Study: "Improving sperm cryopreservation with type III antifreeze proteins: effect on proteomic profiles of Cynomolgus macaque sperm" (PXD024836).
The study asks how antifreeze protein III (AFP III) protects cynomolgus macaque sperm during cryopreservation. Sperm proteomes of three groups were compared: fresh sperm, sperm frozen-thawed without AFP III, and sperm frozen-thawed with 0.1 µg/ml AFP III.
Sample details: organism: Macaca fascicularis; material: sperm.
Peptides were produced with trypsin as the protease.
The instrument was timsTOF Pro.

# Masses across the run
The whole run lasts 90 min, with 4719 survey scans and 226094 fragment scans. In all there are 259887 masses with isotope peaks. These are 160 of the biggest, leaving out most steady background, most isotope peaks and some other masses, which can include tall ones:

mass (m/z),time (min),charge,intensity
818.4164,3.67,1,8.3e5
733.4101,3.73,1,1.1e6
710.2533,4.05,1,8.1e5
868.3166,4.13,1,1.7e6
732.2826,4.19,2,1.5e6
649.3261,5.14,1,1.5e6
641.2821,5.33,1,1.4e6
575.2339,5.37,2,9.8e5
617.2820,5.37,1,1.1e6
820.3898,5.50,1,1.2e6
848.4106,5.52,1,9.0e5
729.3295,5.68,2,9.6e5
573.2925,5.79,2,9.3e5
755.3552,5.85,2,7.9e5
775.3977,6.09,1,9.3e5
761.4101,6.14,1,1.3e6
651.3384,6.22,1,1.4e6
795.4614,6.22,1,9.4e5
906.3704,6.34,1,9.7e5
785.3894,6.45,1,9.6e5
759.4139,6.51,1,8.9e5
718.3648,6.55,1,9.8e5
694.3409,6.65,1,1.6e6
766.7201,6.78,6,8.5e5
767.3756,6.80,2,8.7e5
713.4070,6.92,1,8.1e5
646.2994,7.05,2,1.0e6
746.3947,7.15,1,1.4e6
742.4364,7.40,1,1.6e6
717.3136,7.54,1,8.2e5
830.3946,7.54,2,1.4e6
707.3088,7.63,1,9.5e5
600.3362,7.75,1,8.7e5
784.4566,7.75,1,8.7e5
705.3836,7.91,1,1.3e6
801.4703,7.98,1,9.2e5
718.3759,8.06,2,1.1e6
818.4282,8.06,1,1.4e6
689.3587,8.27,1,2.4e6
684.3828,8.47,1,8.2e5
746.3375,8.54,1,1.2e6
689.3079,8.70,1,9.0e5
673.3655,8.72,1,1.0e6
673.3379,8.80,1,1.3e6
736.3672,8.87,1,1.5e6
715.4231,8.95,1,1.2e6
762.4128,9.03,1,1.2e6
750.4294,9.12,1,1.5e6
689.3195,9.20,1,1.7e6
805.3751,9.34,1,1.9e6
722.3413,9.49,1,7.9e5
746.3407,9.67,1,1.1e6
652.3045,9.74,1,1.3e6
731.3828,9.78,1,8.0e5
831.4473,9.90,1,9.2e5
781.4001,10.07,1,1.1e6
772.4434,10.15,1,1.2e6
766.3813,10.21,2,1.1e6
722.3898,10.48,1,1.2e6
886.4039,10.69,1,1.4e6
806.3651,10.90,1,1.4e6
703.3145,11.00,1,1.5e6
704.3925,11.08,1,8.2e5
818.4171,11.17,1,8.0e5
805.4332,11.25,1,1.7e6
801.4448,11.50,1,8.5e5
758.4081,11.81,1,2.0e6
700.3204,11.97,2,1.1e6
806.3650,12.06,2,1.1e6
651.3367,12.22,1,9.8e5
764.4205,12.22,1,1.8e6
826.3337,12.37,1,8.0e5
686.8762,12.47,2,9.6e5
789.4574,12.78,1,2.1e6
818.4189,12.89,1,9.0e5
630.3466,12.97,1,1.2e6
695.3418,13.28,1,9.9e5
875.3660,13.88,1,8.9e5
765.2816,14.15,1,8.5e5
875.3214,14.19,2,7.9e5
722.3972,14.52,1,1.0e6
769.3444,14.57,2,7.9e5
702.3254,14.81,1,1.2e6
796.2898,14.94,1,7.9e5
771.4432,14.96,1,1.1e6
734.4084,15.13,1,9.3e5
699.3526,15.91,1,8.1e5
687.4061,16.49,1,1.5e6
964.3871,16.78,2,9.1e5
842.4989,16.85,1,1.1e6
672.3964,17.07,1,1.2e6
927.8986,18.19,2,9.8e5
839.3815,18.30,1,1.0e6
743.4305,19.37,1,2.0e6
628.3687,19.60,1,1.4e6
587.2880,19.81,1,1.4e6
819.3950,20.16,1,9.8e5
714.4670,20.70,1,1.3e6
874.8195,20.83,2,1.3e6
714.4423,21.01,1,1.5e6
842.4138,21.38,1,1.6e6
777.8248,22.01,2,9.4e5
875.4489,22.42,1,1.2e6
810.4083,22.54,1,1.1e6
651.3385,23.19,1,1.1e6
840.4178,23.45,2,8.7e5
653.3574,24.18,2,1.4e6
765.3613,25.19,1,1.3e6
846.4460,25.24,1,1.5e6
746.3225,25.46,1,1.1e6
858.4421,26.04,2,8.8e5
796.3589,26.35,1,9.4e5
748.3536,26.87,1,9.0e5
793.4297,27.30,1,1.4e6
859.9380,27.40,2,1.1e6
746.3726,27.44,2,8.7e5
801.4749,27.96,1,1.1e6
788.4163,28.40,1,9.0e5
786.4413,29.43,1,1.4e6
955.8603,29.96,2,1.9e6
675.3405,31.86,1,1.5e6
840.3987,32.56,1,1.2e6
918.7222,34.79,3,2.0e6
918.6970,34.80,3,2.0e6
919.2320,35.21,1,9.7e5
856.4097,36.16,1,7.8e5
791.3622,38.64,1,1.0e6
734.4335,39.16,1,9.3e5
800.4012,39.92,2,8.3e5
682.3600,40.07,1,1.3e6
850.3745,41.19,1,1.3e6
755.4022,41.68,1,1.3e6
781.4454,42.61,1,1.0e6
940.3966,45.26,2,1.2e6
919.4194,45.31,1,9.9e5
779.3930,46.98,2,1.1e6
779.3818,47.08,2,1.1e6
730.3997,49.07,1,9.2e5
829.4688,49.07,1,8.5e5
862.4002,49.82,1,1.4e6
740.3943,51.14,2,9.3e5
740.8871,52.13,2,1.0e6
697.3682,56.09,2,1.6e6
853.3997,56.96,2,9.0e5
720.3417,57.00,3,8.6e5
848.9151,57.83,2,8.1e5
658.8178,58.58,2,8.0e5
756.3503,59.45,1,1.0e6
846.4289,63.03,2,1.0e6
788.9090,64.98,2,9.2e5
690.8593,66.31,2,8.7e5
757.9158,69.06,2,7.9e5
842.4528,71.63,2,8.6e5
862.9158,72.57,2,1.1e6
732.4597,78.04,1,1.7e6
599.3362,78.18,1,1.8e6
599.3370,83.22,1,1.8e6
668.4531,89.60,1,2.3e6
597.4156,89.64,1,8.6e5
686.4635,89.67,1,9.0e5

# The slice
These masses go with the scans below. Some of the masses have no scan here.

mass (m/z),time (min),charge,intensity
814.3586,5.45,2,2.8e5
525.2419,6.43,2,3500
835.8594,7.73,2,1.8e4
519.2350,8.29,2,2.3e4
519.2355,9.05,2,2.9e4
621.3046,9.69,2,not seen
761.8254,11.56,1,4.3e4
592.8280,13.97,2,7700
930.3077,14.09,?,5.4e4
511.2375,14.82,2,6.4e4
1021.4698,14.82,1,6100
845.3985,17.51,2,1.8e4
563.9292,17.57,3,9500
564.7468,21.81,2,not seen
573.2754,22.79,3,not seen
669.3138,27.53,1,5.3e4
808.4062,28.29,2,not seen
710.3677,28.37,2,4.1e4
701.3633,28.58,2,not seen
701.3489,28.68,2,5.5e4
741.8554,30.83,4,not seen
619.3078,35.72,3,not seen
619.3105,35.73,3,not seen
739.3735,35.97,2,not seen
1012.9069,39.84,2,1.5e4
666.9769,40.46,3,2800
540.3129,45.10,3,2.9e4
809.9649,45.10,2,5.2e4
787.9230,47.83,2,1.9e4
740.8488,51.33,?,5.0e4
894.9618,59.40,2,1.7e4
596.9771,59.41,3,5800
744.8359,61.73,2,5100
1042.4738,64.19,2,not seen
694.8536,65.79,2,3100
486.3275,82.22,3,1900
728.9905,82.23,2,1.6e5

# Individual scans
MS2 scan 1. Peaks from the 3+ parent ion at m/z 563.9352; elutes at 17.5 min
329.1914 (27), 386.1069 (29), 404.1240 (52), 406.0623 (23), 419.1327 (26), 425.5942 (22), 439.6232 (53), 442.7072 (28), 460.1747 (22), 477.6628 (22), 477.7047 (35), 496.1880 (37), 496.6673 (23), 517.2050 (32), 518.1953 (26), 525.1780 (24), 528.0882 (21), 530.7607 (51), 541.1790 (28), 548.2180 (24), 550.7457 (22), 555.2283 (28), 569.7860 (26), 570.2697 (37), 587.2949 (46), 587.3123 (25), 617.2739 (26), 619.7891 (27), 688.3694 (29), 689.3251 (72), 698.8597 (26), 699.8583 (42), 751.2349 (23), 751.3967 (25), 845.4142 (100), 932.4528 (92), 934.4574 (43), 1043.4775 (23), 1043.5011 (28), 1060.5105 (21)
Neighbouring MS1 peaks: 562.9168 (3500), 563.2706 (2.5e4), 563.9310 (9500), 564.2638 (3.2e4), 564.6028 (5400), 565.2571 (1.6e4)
Ion assignments: 689.3251 (y5) | 845.4142 (y7) | 932.4528 (y8) | 1060.5105 (y9) | 530.7607 (y9^2) | 587.3123 (y10^2) | 404.1240 (b3) | 517.2050 (b4) | 1043.5011 (y9-NH3) | 698.8597 (y12-H2O^2) | 386.1069 (b3-H2O)
Best match: DC[Carbamidomethyl]QILQSGVEC[Carbamidomethyl]RPK (confidence 0.90)

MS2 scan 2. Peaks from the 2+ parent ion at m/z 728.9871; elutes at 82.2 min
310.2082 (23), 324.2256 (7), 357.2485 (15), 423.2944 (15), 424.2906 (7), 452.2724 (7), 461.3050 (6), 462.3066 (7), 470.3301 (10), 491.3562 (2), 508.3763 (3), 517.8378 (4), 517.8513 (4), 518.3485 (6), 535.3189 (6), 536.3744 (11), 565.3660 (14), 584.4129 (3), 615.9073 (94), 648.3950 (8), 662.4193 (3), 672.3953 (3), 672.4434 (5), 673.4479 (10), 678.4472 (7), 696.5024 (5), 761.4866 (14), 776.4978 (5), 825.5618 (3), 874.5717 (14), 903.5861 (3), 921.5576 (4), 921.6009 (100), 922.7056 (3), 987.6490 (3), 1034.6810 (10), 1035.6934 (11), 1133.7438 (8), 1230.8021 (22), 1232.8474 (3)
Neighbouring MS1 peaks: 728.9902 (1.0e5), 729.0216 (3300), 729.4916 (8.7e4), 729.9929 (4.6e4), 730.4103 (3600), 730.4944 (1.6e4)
Ion assignments: 357.2485 (y3) | 470.3301 (y4) | 696.5024 (y6) | 921.6009 (y8) | 461.3050 (y8^2) | 1034.6810 (y9) | 517.8513 (y9^2) | 1133.7438 (y10) | 1230.8021 (y11) | 615.9073 (y11^2) | 672.4434 (y12^2) | 324.2256 (b3) | 423.2944 (b4) | 536.3744 (b5) | 761.4866 (b7) | 874.5717 (b8) | 987.6490 (b9) | 310.2082 (internal-LPV) | 535.3189 (internal-PVLPQ) | 565.3660 (internal-PQLII) | 662.4193 (internal-PQLIIP) | 1035.6934 (y9 13C)
Best match: ILPVLPQLIIPIK (confidence 0.50); alternatively ILPVIPQLIIPIK (confidence 0.50)

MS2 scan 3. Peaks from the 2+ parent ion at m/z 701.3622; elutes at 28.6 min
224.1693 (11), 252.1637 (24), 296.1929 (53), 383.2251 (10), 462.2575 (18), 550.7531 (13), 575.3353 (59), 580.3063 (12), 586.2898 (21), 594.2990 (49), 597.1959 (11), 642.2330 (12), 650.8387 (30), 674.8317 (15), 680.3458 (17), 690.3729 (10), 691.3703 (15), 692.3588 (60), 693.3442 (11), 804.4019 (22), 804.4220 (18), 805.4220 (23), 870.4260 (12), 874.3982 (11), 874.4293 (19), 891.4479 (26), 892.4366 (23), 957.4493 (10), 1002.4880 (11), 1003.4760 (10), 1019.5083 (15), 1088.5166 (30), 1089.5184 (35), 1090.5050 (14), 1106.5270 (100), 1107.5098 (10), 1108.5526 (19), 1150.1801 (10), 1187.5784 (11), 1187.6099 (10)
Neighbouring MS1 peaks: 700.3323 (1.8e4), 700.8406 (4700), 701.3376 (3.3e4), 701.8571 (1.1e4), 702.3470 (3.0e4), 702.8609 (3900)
Ion assignments: 462.2575 (y4) | 690.3729 (y6) | 804.4220 (y7) | 891.4479 (y8) | 1019.5083 (y9) | 1106.5270 (y10) | 296.1929 (b3) | 383.2251 (b4) | 874.4293 (y8-NH3) | 1002.4880 (y9-NH3) | 1088.5166 (y10-H2O) | 1089.5184 (y10-NH3) | 1187.6099 (y11-H2O) | 594.2990 (y11-H2O^2) | 650.8387 (y12-H2O^2) | 580.3063 (b6-H2O) | 692.3588 (p-H2O^2)
Best match: T[Dehydrated]LVSQSNDLSSLR (confidence 0.55); alternatively TLVS[Dehydrated]QSNDLSSLR (confidence 0.15)

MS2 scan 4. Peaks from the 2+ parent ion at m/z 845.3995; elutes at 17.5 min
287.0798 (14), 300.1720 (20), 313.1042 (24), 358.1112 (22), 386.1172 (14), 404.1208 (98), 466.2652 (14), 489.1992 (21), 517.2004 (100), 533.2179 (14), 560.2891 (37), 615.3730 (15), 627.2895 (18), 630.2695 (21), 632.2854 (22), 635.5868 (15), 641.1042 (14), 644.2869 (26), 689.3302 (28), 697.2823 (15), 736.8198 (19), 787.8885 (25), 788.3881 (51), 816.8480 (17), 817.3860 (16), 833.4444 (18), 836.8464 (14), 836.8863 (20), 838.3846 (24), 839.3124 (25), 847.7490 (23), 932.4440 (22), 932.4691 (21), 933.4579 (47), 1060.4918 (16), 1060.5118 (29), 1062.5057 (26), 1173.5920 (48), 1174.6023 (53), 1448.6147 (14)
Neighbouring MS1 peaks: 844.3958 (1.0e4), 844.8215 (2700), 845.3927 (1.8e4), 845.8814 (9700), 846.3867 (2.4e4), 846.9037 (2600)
Same neutral mass as scan 1, in a different charge state and at about the same time. Shared peaks include that scan's b3, b4, y5, y8 and y9.
Ion assignments: 560.2891 (y4) | 689.3302 (y5) | 788.3881 (y6) | 932.4691 (y8) | 1060.5118 (y9) | 1173.5920 (y10) | 787.8885 (y13^2) | 404.1208 (b3) | 517.2004 (b4) | 386.1172 (b3-H2O) | 836.8863 (p-NH3^2) | 1174.6023 (y10 13C)
Best match: DC[Carbamidomethyl]QILQSGVEC[Carbamidomethyl]RPK (confidence 0.99)

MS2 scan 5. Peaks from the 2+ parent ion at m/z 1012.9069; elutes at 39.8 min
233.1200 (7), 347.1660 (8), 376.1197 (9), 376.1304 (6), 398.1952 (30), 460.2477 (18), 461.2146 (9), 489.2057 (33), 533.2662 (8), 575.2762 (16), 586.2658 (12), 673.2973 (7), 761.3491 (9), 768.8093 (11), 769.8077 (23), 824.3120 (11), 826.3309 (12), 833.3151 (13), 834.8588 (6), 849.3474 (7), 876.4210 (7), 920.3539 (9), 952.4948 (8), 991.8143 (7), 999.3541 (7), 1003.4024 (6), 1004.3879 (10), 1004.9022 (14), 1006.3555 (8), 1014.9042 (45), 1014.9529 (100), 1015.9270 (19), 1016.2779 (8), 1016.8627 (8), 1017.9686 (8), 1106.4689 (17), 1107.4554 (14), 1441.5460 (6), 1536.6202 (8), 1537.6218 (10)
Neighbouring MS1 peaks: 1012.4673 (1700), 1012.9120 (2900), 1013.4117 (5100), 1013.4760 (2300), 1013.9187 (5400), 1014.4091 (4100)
Ion assignments: 347.1660 (y3) | 460.2477 (y4) | 575.2762 (y5) | 761.3491 (y6) | 1536.6202 (y13) | 768.8093 (y13^2) | 376.1304 (b3) | 489.2057 (b4) | 586.2658 (b5) | 673.2973 (b6) | 833.3151 (b7) | 920.3539 (b8) | 461.2146 (a4) | 1004.3879 (p-NH3^2) | 1537.6218 (y13 13C)
Best match: TNC[Carbamidomethyl]LPSC[Carbamidomethyl]SPSC[Carbamidomethyl]WDLDGR (confidence 0.99)

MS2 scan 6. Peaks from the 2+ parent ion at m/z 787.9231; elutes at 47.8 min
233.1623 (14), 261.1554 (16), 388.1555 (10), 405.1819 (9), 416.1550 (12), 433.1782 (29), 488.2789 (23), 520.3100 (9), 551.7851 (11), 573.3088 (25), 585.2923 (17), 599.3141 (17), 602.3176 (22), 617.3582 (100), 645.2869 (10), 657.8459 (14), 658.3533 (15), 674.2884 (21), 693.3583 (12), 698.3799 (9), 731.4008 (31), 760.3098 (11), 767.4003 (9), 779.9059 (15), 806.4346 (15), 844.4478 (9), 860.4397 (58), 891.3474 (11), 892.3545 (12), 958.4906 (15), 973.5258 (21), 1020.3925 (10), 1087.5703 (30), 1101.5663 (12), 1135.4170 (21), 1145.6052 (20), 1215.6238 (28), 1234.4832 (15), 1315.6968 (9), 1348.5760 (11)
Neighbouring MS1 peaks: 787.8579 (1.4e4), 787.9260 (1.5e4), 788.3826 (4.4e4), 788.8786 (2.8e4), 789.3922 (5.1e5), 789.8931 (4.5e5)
Ion assignments: 520.3100 (y4) | 617.3582 (y5) | 731.4008 (y6) | 860.4397 (y7) | 973.5258 (y8) | 1087.5703 (y9) | 1215.6238 (y10) | 657.8459 (y11^2) | 261.1554 (b2) | 488.2789 (b4) | 602.3176 (b5) | 844.4478 (b7) | 958.4906 (b8) | 599.3141 (y10-H2O^2) | 585.2923 (b5-NH3) | 698.3799 (b6-NH3) | 233.1623 (a2) | 658.3533 (y11^2 13C)
Best match: IFVQNLENPPLYK (confidence 0.99)
Apparently also in the isolation window: NILVDEMDMMHAR (2+), giving 645.2869 (y5) | 760.3098 (y6) | 1020.3925 (y8) | 1135.4170 (y9) | 1234.4832 (y10)

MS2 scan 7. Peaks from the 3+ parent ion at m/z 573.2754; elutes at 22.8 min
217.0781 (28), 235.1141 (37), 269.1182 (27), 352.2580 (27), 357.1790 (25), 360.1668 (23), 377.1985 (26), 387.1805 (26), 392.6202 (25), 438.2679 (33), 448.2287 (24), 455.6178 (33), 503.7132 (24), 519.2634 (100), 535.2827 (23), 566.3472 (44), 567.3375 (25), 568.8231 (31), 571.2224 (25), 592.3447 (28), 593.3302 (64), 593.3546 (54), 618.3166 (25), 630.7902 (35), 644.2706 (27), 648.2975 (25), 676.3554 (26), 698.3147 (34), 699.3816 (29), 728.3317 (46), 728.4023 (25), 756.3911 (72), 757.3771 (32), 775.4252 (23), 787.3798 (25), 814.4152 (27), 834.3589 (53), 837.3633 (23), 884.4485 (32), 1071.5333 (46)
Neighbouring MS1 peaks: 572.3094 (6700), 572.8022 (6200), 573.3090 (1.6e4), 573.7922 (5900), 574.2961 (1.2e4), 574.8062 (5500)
Ion assignments: 448.2287 (y4) | 519.2634 (y5) | 648.2975 (y6) | 834.3589 (y8) | 593.3302 (b5) | 756.3911 (b6) | 884.4485 (b7) | 360.1668 (y3-NH3) | 269.1182 (b2-NH3) | 698.3147 (b13-NH3^2) | 728.4023 (a6)
Best match: ERPPLYQADEAAAMR (confidence 0.90)

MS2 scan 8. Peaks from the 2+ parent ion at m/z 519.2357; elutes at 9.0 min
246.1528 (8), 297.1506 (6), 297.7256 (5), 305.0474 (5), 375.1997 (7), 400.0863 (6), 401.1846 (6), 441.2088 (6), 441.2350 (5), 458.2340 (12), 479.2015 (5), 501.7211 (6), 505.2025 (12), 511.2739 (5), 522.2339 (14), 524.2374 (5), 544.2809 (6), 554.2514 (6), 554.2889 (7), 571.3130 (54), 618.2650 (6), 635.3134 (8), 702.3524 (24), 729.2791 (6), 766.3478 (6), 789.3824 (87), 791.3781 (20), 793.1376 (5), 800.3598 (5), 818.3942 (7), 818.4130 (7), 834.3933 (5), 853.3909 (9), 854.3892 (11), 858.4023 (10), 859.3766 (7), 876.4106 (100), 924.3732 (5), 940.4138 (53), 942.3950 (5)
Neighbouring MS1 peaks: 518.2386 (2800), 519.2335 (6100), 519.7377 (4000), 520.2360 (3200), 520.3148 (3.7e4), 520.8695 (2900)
Ion assignments: 246.1528 (y2) | 375.1997 (y3) | 522.2339 (y4) | 635.3134 (y5) | 766.3478 (y6) | 853.3909 (y7) | 940.4138 (y8) | 458.2340 (y4-CH4SO) | 505.2025 (y4-NH3) | 571.3130 (y5-CH4SO) | 702.3524 (y6-CH4SO) | 789.3824 (y7-CH4SO)
Best match: PSSMLM[Oxidation]EAR (confidence 0.99)

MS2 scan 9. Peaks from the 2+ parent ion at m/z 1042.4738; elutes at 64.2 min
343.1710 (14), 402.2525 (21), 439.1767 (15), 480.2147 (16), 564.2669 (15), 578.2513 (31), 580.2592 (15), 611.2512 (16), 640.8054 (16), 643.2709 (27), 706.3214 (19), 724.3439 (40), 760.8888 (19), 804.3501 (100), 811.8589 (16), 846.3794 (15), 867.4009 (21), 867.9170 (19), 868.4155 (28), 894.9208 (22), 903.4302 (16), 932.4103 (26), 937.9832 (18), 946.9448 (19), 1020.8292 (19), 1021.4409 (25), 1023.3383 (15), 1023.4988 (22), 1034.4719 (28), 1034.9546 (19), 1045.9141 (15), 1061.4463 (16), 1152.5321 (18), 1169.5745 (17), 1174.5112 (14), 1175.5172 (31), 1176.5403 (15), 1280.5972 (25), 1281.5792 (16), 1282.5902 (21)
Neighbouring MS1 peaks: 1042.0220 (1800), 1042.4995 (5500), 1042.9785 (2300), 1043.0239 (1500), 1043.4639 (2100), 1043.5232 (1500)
Ion assignments: 578.2513 (y5) | 804.3501 (y7) | 932.4103 (y8) | 1061.4463 (y9) | 1174.5112 (y10) | 480.2147 (b4) | 611.2512 (b5) | 724.3439 (b6) | 1023.4988 (b8) | 1152.5321 (b9) | 1280.5972 (b10) | 640.8054 (b10^2) | 867.4009 (b14^2) | 706.3214 (b6-H2O)
Best match: NIDHMLWLEQPENIATC[Carbamidomethyl] (confidence 0.90)

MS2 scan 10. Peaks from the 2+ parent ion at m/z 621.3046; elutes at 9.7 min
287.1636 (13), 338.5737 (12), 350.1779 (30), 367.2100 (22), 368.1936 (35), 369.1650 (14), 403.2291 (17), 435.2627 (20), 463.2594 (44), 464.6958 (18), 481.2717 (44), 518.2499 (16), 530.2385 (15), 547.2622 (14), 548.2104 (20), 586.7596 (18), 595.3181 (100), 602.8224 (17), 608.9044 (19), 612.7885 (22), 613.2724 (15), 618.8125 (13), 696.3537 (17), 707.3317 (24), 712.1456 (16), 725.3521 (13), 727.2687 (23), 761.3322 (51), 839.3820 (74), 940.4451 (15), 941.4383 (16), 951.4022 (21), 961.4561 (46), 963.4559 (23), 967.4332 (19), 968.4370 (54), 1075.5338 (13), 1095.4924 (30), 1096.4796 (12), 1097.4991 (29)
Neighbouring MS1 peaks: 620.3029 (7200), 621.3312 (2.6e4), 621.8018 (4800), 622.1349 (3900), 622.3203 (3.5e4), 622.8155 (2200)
Ion assignments: none
Best match: no confident match

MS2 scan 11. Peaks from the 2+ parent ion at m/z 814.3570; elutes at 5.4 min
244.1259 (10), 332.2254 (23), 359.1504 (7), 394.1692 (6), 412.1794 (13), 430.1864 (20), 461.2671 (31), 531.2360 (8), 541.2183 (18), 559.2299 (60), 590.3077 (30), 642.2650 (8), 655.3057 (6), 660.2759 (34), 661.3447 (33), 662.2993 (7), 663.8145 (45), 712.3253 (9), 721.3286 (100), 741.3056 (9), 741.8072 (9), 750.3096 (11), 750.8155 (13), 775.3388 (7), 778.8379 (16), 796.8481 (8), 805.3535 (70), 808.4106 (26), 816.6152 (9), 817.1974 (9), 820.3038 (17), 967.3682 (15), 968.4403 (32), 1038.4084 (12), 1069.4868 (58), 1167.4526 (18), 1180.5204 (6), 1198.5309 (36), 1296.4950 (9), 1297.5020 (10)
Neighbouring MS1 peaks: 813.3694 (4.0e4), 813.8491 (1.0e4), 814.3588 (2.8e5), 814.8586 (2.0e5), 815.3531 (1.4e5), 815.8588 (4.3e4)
Ion assignments: 332.2254 (y3) | 461.2671 (y4) | 590.3077 (y5) | 661.3447 (y6) | 808.4106 (y7) | 968.4403 (y8) | 1069.4868 (y9) | 1198.5309 (y10) | 663.8145 (y11^2) | 721.3286 (y12^2) | 778.8379 (y13^2) | 430.1864 (b4) | 559.2299 (b5) | 660.2759 (b6) | 820.3038 (b7) | 967.3682 (b8) | 1038.4084 (b9) | 1167.4526 (b10) | 1296.4950 (b11) | 741.3056 (b13^2) | 1180.5204 (y10-H2O) | 655.3057 (y11-NH3^2) | 712.3253 (y12-H2O^2) | 412.1794 (b4-H2O) | 541.2183 (b5-H2O) | 642.2650 (b6-H2O) | 531.2360 (a5) | 805.3535 (p-H2O^2) | 244.1259 (internal-DK) | 359.1504 (internal-DDK) | 741.8072 (b13^2 13C) | 1297.5020 (b11 13C)
Best match: ADDKETC[Carbamidomethyl]FAEEGKK (confidence 0.99)

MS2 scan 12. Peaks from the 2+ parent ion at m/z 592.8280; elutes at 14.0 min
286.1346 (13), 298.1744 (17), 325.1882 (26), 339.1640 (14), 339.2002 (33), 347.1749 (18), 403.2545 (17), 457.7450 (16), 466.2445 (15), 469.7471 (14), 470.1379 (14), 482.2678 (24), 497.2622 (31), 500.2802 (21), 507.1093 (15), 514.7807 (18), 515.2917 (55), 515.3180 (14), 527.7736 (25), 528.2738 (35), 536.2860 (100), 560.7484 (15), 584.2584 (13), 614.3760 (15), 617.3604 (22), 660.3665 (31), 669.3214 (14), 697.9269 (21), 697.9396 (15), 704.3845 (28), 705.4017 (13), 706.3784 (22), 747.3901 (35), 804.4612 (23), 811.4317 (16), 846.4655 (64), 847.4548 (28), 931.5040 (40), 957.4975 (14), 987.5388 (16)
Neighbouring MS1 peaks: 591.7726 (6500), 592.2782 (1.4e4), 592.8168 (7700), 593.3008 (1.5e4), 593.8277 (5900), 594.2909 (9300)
Ion assignments: 660.3665 (y6) | 747.3901 (y7) | 846.4655 (y8) | 536.2860 (y10^2) | 339.2002 (b3) | 957.4975 (y9-NH3) | 527.7736 (y10-NH3^2)
Best match: LPQVSAK[Carbamyl]AAEK (confidence 0.25); alternatively LPQVSAKAAEK[Carbamyl] (confidence 0.10)

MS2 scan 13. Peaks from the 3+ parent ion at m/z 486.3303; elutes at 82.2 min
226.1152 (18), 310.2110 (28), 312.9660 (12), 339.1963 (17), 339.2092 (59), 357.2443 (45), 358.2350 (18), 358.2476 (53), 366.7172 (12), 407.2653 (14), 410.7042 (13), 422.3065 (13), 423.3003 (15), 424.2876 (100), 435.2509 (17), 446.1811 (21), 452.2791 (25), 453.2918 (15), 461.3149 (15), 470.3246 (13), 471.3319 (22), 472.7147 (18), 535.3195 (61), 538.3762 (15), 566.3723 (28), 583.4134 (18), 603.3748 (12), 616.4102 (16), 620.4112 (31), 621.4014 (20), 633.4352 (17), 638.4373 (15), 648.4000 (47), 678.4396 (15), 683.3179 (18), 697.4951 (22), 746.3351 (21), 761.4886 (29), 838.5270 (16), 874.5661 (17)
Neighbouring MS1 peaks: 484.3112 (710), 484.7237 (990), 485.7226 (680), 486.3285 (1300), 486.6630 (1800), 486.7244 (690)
Ion assignments: 357.2443 (y3) | 470.3246 (y4) | 583.4134 (y5) | 461.3149 (y8^2) | 423.3003 (b4) | 633.4352 (b6) | 761.4886 (b7) | 874.5661 (b8)
Best match: ILPVLPQLIIPIK (confidence 0.50); alternatively ILPVIPQLIIPIK (confidence 0.50)

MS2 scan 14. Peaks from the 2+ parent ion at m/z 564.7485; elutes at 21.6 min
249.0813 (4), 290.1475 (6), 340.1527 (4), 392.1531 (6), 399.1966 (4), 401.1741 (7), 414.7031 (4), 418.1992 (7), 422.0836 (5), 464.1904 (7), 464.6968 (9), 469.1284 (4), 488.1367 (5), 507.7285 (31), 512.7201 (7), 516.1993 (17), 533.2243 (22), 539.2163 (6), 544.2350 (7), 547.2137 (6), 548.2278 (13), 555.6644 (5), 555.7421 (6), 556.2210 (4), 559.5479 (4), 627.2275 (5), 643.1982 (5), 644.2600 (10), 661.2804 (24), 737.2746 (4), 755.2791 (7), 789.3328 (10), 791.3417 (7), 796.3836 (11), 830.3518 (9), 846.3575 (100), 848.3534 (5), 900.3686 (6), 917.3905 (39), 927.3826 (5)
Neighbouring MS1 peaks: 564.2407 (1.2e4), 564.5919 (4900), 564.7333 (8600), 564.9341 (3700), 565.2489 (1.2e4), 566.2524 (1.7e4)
Ion assignments: 290.1475 (y2) | 418.1992 (y3) | 533.2243 (y4) | 661.2804 (y5) | 789.3328 (y6) | 846.3575 (y7) | 917.3905 (y8) | 507.7285 (y9^2) | 340.1527 (b4) | 401.1741 (y3-NH3) | 516.1993 (y4-NH3) | 644.2600 (y5-NH3) | 900.3686 (y8-NH3) | 555.7421 (p-H2O^2)
Best match: NPAGQQDQDR (confidence 0.99)

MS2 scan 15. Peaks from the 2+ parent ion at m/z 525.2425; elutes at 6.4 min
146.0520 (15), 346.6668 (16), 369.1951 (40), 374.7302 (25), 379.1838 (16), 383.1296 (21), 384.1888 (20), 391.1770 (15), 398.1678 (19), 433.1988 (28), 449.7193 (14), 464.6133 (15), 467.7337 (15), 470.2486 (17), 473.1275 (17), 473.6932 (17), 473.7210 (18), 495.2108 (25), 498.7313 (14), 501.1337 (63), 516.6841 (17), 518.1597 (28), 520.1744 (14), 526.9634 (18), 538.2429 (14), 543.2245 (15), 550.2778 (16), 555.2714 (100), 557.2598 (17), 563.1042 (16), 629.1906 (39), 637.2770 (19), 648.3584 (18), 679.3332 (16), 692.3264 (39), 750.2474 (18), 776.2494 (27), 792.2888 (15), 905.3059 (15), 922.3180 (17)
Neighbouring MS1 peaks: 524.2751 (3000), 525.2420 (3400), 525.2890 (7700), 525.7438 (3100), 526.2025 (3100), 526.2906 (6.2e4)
Ion assignments: 369.1951 (y3) | 555.2714 (y4) | 692.3264 (y5) | 346.6668 (y5^2) | 467.7337 (y7^2) | 495.2108 (b4) | 538.2429 (y4-NH3)
Best match: DLEHWHGR (confidence 0.98)

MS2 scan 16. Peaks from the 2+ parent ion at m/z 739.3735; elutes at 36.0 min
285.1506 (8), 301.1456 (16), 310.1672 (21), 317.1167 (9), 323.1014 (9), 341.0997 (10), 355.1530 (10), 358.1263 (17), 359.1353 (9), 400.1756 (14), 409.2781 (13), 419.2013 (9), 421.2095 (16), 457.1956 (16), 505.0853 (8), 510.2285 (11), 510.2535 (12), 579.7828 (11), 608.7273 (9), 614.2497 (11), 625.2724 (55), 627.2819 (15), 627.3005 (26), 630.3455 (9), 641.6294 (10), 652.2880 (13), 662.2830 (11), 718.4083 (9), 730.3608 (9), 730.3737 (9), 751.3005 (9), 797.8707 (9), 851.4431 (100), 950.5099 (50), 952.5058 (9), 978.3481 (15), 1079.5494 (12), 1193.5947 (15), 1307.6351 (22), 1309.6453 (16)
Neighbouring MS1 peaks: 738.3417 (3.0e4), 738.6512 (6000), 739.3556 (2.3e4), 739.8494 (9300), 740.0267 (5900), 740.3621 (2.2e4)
Ion assignments: 310.1672 (y2) | 510.2535 (y4) | 625.2724 (y5) | 851.4431 (y7) | 950.5099 (y8) | 1193.5947 (y10) | 1307.6351 (y11) | 285.1506 (b3) | 400.1756 (b4) | 627.3005 (b6) | 421.2095 (y3-H2O) | 510.2285 (b5-H2O) | 730.3737 (p-H2O^2)
Best match: AVNDQVLLDAEYK (confidence 0.99)

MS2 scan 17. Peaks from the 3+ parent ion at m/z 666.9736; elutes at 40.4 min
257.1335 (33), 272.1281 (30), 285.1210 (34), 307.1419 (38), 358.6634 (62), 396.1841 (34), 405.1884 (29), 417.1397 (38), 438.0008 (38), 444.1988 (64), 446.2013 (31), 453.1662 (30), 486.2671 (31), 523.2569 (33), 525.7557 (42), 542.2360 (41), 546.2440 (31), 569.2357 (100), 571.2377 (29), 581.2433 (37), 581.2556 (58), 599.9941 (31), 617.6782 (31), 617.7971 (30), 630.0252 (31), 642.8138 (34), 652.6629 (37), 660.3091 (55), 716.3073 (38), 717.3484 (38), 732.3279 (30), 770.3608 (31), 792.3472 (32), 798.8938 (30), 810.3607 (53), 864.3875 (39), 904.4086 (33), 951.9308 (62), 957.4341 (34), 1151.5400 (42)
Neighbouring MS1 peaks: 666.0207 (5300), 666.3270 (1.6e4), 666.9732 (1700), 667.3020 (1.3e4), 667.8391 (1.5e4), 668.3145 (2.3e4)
Ion assignments: 307.1419 (y2) | 444.1988 (y3) | 581.2556 (y4) | 405.1884 (y6^2) | 569.2357 (b5) | 285.1210 (b5^2) | 716.3073 (b6) | 358.6634 (b6^2) | 546.2440 (b9^2) | 792.3472 (y6-NH3) | 396.1841 (y6-H2O^2) | 446.2013 (y7-NH3^2)
Best match: PGNYHFLFDVDLHHC[Carbamidomethyl]K (confidence 0.90)

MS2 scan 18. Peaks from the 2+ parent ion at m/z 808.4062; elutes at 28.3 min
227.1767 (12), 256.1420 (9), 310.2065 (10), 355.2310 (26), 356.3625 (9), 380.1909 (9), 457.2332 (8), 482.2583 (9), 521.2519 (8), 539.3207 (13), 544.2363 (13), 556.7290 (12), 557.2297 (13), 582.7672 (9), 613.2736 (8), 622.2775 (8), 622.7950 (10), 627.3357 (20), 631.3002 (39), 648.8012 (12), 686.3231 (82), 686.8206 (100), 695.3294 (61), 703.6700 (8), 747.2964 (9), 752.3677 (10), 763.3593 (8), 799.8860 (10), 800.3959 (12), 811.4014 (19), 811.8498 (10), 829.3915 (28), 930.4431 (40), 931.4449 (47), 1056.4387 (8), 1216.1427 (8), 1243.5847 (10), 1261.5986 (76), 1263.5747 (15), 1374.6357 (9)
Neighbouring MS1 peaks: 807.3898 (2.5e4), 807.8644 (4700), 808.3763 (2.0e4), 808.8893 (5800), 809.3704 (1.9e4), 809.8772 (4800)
Ion assignments: 627.3357 (y5) | 829.3915 (y7) | 930.4431 (y8) | 582.7672 (y10^2) | 1261.5986 (y11) | 631.3002 (y11^2) | 695.3294 (y12^2) | 227.1767 (b2) | 355.2310 (b3) | 539.3207 (b5) | 811.4014 (y7-H2O) | 1243.5847 (y11-H2O) | 622.7950 (y11-NH3^2) | 686.3231 (y12-H2O^2) | 686.8206 (y12-NH3^2) | 799.8860 (p-NH3^2) | 380.1909 (internal-EHL) | 931.4449 (y8 13C)
Best match: LIQPSFTSDTEHLK (confidence 0.90)

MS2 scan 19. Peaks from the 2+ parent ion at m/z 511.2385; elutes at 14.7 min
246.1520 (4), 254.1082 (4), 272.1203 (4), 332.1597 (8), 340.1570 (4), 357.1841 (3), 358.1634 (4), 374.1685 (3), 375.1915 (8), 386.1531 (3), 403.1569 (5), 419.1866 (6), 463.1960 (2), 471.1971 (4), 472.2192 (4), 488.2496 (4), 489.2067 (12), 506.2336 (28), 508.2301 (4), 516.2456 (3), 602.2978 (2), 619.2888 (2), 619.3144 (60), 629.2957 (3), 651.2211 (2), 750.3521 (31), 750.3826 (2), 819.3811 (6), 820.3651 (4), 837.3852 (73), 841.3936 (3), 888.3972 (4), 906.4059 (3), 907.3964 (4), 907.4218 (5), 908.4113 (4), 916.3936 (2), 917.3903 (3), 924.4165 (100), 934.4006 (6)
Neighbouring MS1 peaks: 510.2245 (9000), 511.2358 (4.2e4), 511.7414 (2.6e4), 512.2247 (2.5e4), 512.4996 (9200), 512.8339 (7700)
Compared with scan 8, the neutral mass is about 15.99 Da lighter. Recurring here: scan 8's y2 and y3. Moved by the same mass: scan 8's y4 to 506.2336, y5 to 619.3144, y6 to 750.3521, y7 to 837.3852, y8 to 924.4165.
Ion assignments: 246.1520 (y2) | 375.1915 (y3) | 506.2336 (y4) | 619.3144 (y5) | 750.3521 (y6) | 837.3852 (y7) | 924.4165 (y8) | 272.1203 (b3) | 403.1569 (b4) | 516.2456 (b5) | 357.1841 (y3-H2O) | 358.1634 (y3-NH3) | 489.2067 (y4-NH3) | 819.3811 (y7-H2O) | 820.3651 (y7-NH3) | 906.4059 (y8-H2O) | 907.3964 (y8-NH3) | 254.1082 (b3-H2O) | 488.2496 (a5) | 332.1597 (internal-SML) | 374.1685 (internal-LME) | 419.1866 (internal-SSML) | 463.1960 (internal-SMLM)
Best match: PSSMLMEAR (confidence 0.99)

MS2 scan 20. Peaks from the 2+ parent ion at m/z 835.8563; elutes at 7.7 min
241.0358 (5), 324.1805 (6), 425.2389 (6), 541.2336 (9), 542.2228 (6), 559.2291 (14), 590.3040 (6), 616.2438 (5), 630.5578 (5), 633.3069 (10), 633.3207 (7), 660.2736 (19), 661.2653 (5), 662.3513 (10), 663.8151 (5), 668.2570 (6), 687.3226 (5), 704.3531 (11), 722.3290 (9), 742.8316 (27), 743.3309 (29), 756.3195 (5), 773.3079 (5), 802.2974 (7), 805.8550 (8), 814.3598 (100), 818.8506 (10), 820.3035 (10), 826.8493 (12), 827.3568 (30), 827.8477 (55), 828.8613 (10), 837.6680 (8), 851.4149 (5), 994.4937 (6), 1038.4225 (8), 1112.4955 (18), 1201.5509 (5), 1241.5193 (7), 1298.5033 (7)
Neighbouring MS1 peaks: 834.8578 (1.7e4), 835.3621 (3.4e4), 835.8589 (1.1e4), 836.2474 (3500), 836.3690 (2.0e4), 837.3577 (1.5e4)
Ion assignments: 633.3207 (y5) | 704.3531 (y6) | 851.4149 (y7) | 1112.4955 (y9) | 1241.5193 (y10) | 742.8316 (y12^2) | 559.2291 (b5) | 660.2736 (b6) | 820.3035 (b7) | 1038.4225 (b9) | 687.3226 (y6-NH3) | 541.2336 (b5-H2O) | 802.2974 (b7-H2O) | 668.2570 (b12-H2O^2) | 826.8493 (p-H2O^2) | 827.3568 (p-NH3^2) | 743.3309 (y12^2 13C)
Best match: ADDKETC[Carbamidomethyl]FAEEGK[Carbamyl]K (confidence 0.35)

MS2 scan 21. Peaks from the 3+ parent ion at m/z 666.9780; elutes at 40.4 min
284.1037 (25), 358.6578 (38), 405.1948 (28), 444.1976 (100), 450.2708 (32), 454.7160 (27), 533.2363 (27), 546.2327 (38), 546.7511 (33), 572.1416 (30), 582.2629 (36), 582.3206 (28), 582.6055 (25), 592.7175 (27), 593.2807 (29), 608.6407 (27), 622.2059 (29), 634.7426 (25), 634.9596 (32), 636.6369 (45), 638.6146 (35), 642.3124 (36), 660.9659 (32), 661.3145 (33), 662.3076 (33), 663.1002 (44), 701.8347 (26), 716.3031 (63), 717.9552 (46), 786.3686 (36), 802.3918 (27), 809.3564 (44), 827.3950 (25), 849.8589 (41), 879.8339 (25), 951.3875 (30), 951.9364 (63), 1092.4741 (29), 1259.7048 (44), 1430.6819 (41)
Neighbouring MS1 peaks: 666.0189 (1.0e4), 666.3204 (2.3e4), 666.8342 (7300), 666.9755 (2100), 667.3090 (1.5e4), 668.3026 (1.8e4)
Ion assignments: 444.1976 (y3) | 809.3564 (y6) | 405.1948 (y6^2) | 454.7160 (y7^2) | 642.3124 (y10^2) | 1430.6819 (y11) | 716.3031 (b6) | 358.6578 (b6^2) | 660.9659 (p-H2O^3) | 661.3145 (p-NH3^3)
Best match: PGNYHFLFDVDLHHC[Carbamidomethyl]K (confidence 0.40)

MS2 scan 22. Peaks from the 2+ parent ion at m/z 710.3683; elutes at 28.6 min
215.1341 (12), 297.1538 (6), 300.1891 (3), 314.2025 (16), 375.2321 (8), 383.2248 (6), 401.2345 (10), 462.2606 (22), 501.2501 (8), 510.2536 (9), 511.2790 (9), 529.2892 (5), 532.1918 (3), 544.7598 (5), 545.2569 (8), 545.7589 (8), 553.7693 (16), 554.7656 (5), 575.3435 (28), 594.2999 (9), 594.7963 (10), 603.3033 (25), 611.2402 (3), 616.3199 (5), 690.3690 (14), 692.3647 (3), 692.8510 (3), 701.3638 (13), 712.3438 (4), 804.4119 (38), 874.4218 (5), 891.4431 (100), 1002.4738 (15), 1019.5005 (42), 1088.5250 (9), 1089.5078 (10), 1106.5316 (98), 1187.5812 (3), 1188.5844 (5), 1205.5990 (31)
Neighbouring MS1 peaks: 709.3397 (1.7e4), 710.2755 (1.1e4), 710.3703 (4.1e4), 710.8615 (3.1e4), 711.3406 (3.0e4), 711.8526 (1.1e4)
Ion assignments: 375.2321 (y3) | 462.2606 (y4) | 575.3435 (y5) | 690.3690 (y6) | 804.4119 (y7) | 891.4431 (y8) | 1019.5005 (y9) | 510.2536 (y9^2) | 1106.5316 (y10) | 553.7693 (y10^2) | 1205.5990 (y11) | 603.3033 (y11^2) | 215.1341 (b2) | 314.2025 (b3) | 401.2345 (b4) | 529.2892 (b5) | 616.3199 (b6) | 874.4218 (y8-NH3) | 1002.4738 (y9-NH3) | 501.2501 (y9-H2O^2) | 1088.5250 (y10-H2O) | 1089.5078 (y10-NH3) | 544.7598 (y10-H2O^2) | 545.2569 (y10-NH3^2) | 1187.5812 (y11-H2O) | 594.2999 (y11-H2O^2) | 383.2248 (b4-H2O) | 511.2790 (b5-H2O) | 701.3638 (p-H2O^2) | 300.1891 (internal-LVS) | 545.7589 (y10-NH3^2 13C) | 594.7963 (y11-H2O^2 13C)
Best match: TLVSQSNDLSSLR (confidence 0.99)

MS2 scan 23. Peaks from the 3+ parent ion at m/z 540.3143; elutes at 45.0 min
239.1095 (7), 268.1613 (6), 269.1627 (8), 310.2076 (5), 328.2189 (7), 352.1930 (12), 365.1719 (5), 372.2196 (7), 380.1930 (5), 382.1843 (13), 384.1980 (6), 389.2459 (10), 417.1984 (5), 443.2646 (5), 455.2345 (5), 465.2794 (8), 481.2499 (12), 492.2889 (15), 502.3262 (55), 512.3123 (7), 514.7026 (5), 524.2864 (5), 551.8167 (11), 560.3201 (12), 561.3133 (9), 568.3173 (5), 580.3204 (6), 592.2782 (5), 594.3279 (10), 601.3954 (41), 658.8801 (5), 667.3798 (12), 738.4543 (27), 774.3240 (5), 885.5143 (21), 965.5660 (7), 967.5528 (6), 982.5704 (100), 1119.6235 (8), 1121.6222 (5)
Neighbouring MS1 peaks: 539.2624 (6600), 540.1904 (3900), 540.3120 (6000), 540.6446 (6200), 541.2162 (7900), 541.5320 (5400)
Ion assignments: 389.2459 (y3) | 502.3262 (y4) | 601.3954 (y5) | 738.4543 (y6) | 885.5143 (y7) | 443.2646 (y7^2) | 982.5704 (y8) | 1119.6235 (y9) | 560.3201 (y9^2) | 667.3798 (y11^2) | 372.2196 (y3-NH3) | 658.8801 (y11-NH3^2) | 268.1613 (b3-H2O) | 239.1095 (internal-TH) | 310.2076 (internal-TLI-H2O) | 328.2189 (internal-TLI) | 352.1930 (internal-ITH) | 382.1843 (internal-HPF) | 384.1980 (internal-FHV) | 465.2794 (internal-LITH) | 481.2499 (internal-PFHV) | 594.3279 (internal-PFHVI)
Best match: ATLITHPFHVITLR (confidence 0.99)

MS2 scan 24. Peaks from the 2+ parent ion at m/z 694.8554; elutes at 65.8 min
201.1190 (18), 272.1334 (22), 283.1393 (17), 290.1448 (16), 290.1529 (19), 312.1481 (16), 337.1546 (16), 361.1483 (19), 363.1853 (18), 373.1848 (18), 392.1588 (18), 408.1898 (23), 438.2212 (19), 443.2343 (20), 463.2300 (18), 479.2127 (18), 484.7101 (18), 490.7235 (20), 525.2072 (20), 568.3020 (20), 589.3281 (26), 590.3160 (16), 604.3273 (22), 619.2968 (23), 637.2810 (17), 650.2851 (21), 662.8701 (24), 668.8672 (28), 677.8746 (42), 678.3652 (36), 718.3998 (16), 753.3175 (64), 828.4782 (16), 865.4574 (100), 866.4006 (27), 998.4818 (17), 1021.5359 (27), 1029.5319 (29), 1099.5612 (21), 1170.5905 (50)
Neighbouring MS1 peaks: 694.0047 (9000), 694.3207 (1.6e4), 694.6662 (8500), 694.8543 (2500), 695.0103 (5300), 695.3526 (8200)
Ion assignments: 718.3998 (y6) | 865.4574 (y7) | 1099.5612 (y9) | 1170.5905 (y10) | 290.1529 (b3) | 272.1334 (b3-H2O)
Best match: FAAAYFESLLEK (confidence 0.60)

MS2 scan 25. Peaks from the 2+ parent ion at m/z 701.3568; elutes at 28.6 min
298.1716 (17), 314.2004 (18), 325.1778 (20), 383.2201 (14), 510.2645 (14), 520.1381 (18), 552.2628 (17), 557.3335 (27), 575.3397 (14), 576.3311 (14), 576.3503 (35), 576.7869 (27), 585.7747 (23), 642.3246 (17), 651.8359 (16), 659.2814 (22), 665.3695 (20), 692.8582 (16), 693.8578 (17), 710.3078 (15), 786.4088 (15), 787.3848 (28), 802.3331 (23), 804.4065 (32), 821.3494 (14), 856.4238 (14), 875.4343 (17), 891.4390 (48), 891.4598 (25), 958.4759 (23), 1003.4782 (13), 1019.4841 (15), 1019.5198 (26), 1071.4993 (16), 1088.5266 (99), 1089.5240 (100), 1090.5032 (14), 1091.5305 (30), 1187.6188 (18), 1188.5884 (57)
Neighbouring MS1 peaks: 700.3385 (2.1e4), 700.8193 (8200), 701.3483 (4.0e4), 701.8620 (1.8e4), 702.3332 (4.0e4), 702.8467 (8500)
Ion assignments: none
Best match: unidentified

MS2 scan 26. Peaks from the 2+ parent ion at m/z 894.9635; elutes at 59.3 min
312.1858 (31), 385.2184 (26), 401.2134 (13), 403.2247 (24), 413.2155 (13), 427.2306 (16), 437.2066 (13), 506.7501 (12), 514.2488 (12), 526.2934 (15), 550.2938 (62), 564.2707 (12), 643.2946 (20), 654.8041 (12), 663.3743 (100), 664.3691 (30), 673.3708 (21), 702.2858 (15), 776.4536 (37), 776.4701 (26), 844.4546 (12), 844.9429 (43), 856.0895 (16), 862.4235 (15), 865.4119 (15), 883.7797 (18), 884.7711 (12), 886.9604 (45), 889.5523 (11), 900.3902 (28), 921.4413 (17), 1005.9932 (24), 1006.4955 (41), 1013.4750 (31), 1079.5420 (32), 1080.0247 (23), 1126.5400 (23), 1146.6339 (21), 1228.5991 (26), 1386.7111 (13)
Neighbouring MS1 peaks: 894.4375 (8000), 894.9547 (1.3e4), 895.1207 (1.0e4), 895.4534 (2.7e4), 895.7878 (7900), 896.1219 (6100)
Ion assignments: 403.2247 (y3) | 550.2938 (y4) | 663.3743 (y5) | 776.4701 (y6) | 889.5523 (y7) | 1146.6339 (y9) | 844.4546 (y14^2) | 312.1858 (b3) | 514.2488 (b5) | 643.2946 (b6) | 900.3902 (b8) | 1013.4750 (b9) | 1386.7111 (b12) | 385.2184 (y3-H2O)
Best match: TPLSDEEQLLLFQQK (confidence 0.99)

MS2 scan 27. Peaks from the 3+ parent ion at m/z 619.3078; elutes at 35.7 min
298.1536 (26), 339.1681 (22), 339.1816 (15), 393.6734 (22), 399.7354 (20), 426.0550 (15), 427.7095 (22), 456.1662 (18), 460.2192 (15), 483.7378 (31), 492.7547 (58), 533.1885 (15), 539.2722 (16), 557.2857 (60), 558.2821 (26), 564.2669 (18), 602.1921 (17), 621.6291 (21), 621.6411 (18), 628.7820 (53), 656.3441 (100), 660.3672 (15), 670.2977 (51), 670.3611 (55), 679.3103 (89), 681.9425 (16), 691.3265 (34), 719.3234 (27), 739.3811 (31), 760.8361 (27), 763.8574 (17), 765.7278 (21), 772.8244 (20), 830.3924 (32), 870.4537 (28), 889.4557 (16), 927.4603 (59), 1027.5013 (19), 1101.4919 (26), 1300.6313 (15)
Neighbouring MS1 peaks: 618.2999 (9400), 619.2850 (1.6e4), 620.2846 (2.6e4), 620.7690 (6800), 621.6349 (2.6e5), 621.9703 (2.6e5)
Ion assignments: 656.3441 (y5) | 870.4537 (y7) | 927.4603 (y8) | 557.2857 (b4) | 670.3611 (b5) | 830.3924 (b6) | 1101.4919 (b9) | 298.1536 (b2-NH3) | 539.2722 (b4-H2O)
Best match: KWQNLC[Carbamidomethyl]VGDVVC[Carbamidomethyl]LHK (confidence 0.90)

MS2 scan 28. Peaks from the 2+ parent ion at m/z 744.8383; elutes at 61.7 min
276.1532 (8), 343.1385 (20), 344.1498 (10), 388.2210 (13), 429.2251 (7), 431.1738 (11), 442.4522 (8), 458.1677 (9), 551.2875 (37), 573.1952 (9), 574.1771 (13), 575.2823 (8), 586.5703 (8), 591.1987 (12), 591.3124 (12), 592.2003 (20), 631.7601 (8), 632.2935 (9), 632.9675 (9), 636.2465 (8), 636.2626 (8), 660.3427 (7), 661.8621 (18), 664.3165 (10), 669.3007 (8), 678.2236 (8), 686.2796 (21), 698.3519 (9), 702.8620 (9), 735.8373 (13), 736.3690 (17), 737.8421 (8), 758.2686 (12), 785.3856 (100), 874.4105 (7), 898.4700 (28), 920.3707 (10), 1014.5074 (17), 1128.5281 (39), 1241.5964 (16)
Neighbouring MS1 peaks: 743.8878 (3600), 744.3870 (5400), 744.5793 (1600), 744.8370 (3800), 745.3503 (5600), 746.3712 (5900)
Ion assignments: 388.2210 (y3) | 551.2875 (y4) | 698.3519 (y5) | 785.3856 (y6) | 898.4700 (y7) | 1128.5281 (y9) | 1241.5964 (y10) | 591.1987 (b5) | 343.1385 (b3-H2O) | 458.1677 (b4-H2O) | 573.1952 (b5-H2O) | 686.2796 (b6-H2O) | 920.3707 (b8-H2O) | 735.8373 (p-H2O^2) | 431.1738 (internal-SIDD)
Best match: C[Carbamidomethyl]SIDDLSFYVNR (confidence 0.99)

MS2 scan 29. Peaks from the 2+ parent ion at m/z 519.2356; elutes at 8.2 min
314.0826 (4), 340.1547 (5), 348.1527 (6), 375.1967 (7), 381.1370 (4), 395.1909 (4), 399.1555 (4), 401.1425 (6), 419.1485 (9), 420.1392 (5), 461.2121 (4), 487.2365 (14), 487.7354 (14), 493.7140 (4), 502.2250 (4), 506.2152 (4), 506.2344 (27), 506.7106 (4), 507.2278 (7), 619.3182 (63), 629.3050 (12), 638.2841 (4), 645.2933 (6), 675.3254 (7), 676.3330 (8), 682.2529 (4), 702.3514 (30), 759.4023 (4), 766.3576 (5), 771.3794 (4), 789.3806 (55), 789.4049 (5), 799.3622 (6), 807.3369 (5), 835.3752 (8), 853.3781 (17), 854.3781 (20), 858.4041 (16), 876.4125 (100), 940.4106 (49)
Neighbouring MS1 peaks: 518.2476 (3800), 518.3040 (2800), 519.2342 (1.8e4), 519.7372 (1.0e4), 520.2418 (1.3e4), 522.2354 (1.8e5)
Same precursor as scan 8. A modification may sit on another residue here, which would move the fragments between the two sites. Shared peaks include scan 8's y3, y6, y7 and y8.
Ion assignments: 375.1967 (y3) | 506.2344 (y4) | 619.3182 (y5) | 766.3576 (y6) | 853.3781 (y7) | 940.4106 (y8) | 419.1485 (b4) | 702.3514 (y6-CH4SO) | 789.3806 (y7-CH4SO) | 835.3752 (y7-H2O) | 876.4125 (y8-CH4SO) | 401.1425 (b4-H2O) | 799.3622 (b8-CH4SO) | 487.2365 (p-CH4SO^2) | 348.1527 (internal-SM[Oxidation]L) | 487.7354 (p-CH4SO^2 13C)
Best match: PSSM[Oxidation]LMEAR (confidence 0.99)

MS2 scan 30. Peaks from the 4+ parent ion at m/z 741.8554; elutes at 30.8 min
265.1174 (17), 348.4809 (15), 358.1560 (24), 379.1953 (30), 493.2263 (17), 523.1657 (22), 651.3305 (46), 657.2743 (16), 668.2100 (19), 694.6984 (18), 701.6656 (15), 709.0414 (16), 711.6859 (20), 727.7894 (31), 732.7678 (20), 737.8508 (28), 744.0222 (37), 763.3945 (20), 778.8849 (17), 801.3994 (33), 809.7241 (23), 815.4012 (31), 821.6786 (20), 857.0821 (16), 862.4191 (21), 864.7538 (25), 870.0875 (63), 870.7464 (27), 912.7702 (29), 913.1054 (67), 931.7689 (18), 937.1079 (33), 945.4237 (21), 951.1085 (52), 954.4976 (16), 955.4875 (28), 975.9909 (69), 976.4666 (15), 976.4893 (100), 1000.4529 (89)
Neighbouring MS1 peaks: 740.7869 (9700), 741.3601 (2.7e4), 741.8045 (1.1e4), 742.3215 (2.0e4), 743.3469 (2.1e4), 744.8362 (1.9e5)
Ion assignments: 1000.4529 (y7) | 975.9909 (y15^2) | 815.4012 (y19^3) | 912.7702 (y21^3) | 951.1085 (y22^3) | 358.1560 (b3) | 379.1953 (internal-YSK) | 523.1657 (internal-DEYD) | 913.1054 (y21^3 13C) | 976.4893 (y15^2 13C)
Best match: IDEYDYSKPIQGQQK[Carbamyl]KPFEEHWR (confidence 0.20); alternatively IDEYDYSKPIQGQQKK[Carbamyl]PFEEHWR (confidence 0.10)

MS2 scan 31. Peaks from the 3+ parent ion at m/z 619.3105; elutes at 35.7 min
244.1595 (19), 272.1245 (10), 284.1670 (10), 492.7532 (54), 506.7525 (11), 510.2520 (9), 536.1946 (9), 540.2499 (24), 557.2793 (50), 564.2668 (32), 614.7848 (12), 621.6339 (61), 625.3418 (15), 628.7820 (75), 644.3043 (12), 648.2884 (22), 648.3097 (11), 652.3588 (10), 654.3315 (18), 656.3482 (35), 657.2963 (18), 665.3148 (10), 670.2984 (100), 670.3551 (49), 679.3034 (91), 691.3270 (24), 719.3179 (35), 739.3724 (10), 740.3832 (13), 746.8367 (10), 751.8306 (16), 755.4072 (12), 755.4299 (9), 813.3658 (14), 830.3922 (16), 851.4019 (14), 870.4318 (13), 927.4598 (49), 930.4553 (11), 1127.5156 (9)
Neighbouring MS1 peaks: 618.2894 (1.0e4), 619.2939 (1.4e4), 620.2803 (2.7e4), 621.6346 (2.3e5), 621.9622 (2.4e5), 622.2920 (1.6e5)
Same precursor as scan 27 and at about the same time. The peaks in common include scan 27's b4, b5, b6, y5 and y8.
Ion assignments: 284.1670 (y2) | 656.3482 (y5) | 755.4299 (y6) | 870.4318 (y7) | 927.4598 (y8) | 557.2793 (b4) | 670.3551 (b5) | 830.3922 (b6) | 540.2499 (b4-NH3) | 652.3588 (b5-H2O) | 813.3658 (b6-NH3)
Best match: KWQNLC[Carbamidomethyl]VGDVVC[Carbamidomethyl]LHK (confidence 0.99)

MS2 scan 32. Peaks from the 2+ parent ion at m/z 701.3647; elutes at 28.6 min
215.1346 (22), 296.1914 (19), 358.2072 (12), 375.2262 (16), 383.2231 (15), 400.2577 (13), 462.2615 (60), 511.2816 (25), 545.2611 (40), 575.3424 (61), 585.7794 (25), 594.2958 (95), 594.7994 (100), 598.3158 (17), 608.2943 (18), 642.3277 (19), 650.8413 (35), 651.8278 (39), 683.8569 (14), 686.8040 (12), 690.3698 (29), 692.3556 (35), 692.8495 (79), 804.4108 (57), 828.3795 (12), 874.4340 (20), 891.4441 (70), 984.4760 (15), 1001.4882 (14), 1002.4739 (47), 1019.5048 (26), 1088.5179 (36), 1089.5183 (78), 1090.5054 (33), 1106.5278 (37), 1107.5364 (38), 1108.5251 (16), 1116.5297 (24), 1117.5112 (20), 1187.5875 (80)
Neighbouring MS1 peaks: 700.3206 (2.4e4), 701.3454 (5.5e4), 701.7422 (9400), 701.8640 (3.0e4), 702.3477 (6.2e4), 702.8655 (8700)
Relative to scan 22, this peptide measures about 18.01 Da lighter. Shared peaks include scan 22's b2, y3, y4, y5, y6, y7, y8 and y9. Moved by the same mass: scan 22's b4 to 383.2231, b5 to 511.2816, b6 to 598.3158, y10 to 1088.5179, y11 to 1187.5875.
Ion assignments: 375.2262 (y3) | 462.2615 (y4) | 575.3424 (y5) | 690.3698 (y6) | 804.4108 (y7) | 891.4441 (y8) | 1019.5048 (y9) | 1088.5179 (y10) | 1187.5875 (y11) | 594.2958 (y11^2) | 650.8413 (y12^2) | 215.1346 (b2) | 383.2231 (b4) | 511.2816 (b5) | 598.3158 (b6) | 358.2072 (y3-NH3) | 1001.4882 (y9-H2O) | 1002.4739 (y9-NH3) | 585.7794 (y11-NH3^2) | 642.3277 (y12-NH3^2) | 296.1914 (b3-H2O) | 692.3556 (p-H2O^2) | 692.8495 (p-NH3^2) | 594.7994 (y11^2 13C)
Best match: TLVS[Dehydrated]QSNDLSSLR (confidence 0.70)

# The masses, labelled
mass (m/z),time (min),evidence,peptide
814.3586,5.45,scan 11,ADDKETC[Carbamidomethyl]FAEEGKK
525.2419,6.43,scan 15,DLEHWHGR
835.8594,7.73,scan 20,ADDKETC[Carbamidomethyl]FAEEGK[Carbamyl]K (only a guess)
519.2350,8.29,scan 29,PSSM[Oxidation]LMEAR
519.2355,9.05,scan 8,PSSMLM[Oxidation]EAR
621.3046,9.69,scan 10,unassigned
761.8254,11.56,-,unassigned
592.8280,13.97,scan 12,LPQVSAK[Carbamyl]AAEK (only a guess)
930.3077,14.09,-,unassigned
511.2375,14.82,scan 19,PSSMLMEAR
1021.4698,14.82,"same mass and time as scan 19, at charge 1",PSSMLMEAR
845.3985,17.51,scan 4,DC[Carbamidomethyl]QILQSGVEC[Carbamidomethyl]RPK
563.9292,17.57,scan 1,DC[Carbamidomethyl]QILQSGVEC[Carbamidomethyl]RPK
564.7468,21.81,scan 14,NPAGQQDQDR
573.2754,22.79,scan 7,ERPPLYQADEAAAMR
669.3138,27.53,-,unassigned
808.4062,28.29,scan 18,LIQPSFTSDTEHLK
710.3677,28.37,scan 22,TLVSQSNDLSSLR
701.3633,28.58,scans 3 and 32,TLVS[Dehydrated]QSNDLSSLR (uncertain)
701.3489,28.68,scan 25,unassigned
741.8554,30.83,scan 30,IDEYDYSKPIQGQQK[Carbamyl]KPFEEHWR (only a guess)
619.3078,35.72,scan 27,KWQNLC[Carbamidomethyl]VGDVVC[Carbamidomethyl]LHK
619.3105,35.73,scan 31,KWQNLC[Carbamidomethyl]VGDVVC[Carbamidomethyl]LHK
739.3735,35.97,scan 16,AVNDQVLLDAEYK
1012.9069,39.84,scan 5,TNC[Carbamidomethyl]LPSC[Carbamidomethyl]SPSC[Carbamidomethyl]WDLDGR
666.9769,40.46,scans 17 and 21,PGNYHFLFDVDLHHC[Carbamidomethyl]K
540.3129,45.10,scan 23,ATLITHPFHVITLR
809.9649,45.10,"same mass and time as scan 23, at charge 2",ATLITHPFHVITLR
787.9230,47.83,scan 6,IFVQNLENPPLYK
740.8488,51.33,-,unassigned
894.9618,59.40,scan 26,TPLSDEEQLLLFQQK
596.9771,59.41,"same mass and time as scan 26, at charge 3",TPLSDEEQLLLFQQK
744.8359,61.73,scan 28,C[Carbamidomethyl]SIDDLSFYVNR
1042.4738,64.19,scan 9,NIDHMLWLEQPENIATC[Carbamidomethyl]
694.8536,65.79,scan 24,FAAAYFESLLEK (uncertain)
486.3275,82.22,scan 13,ILPVLPQLIIPIK (I or L uncertain)
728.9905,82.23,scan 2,ILPVLPQLIIPIK (I or L uncertain)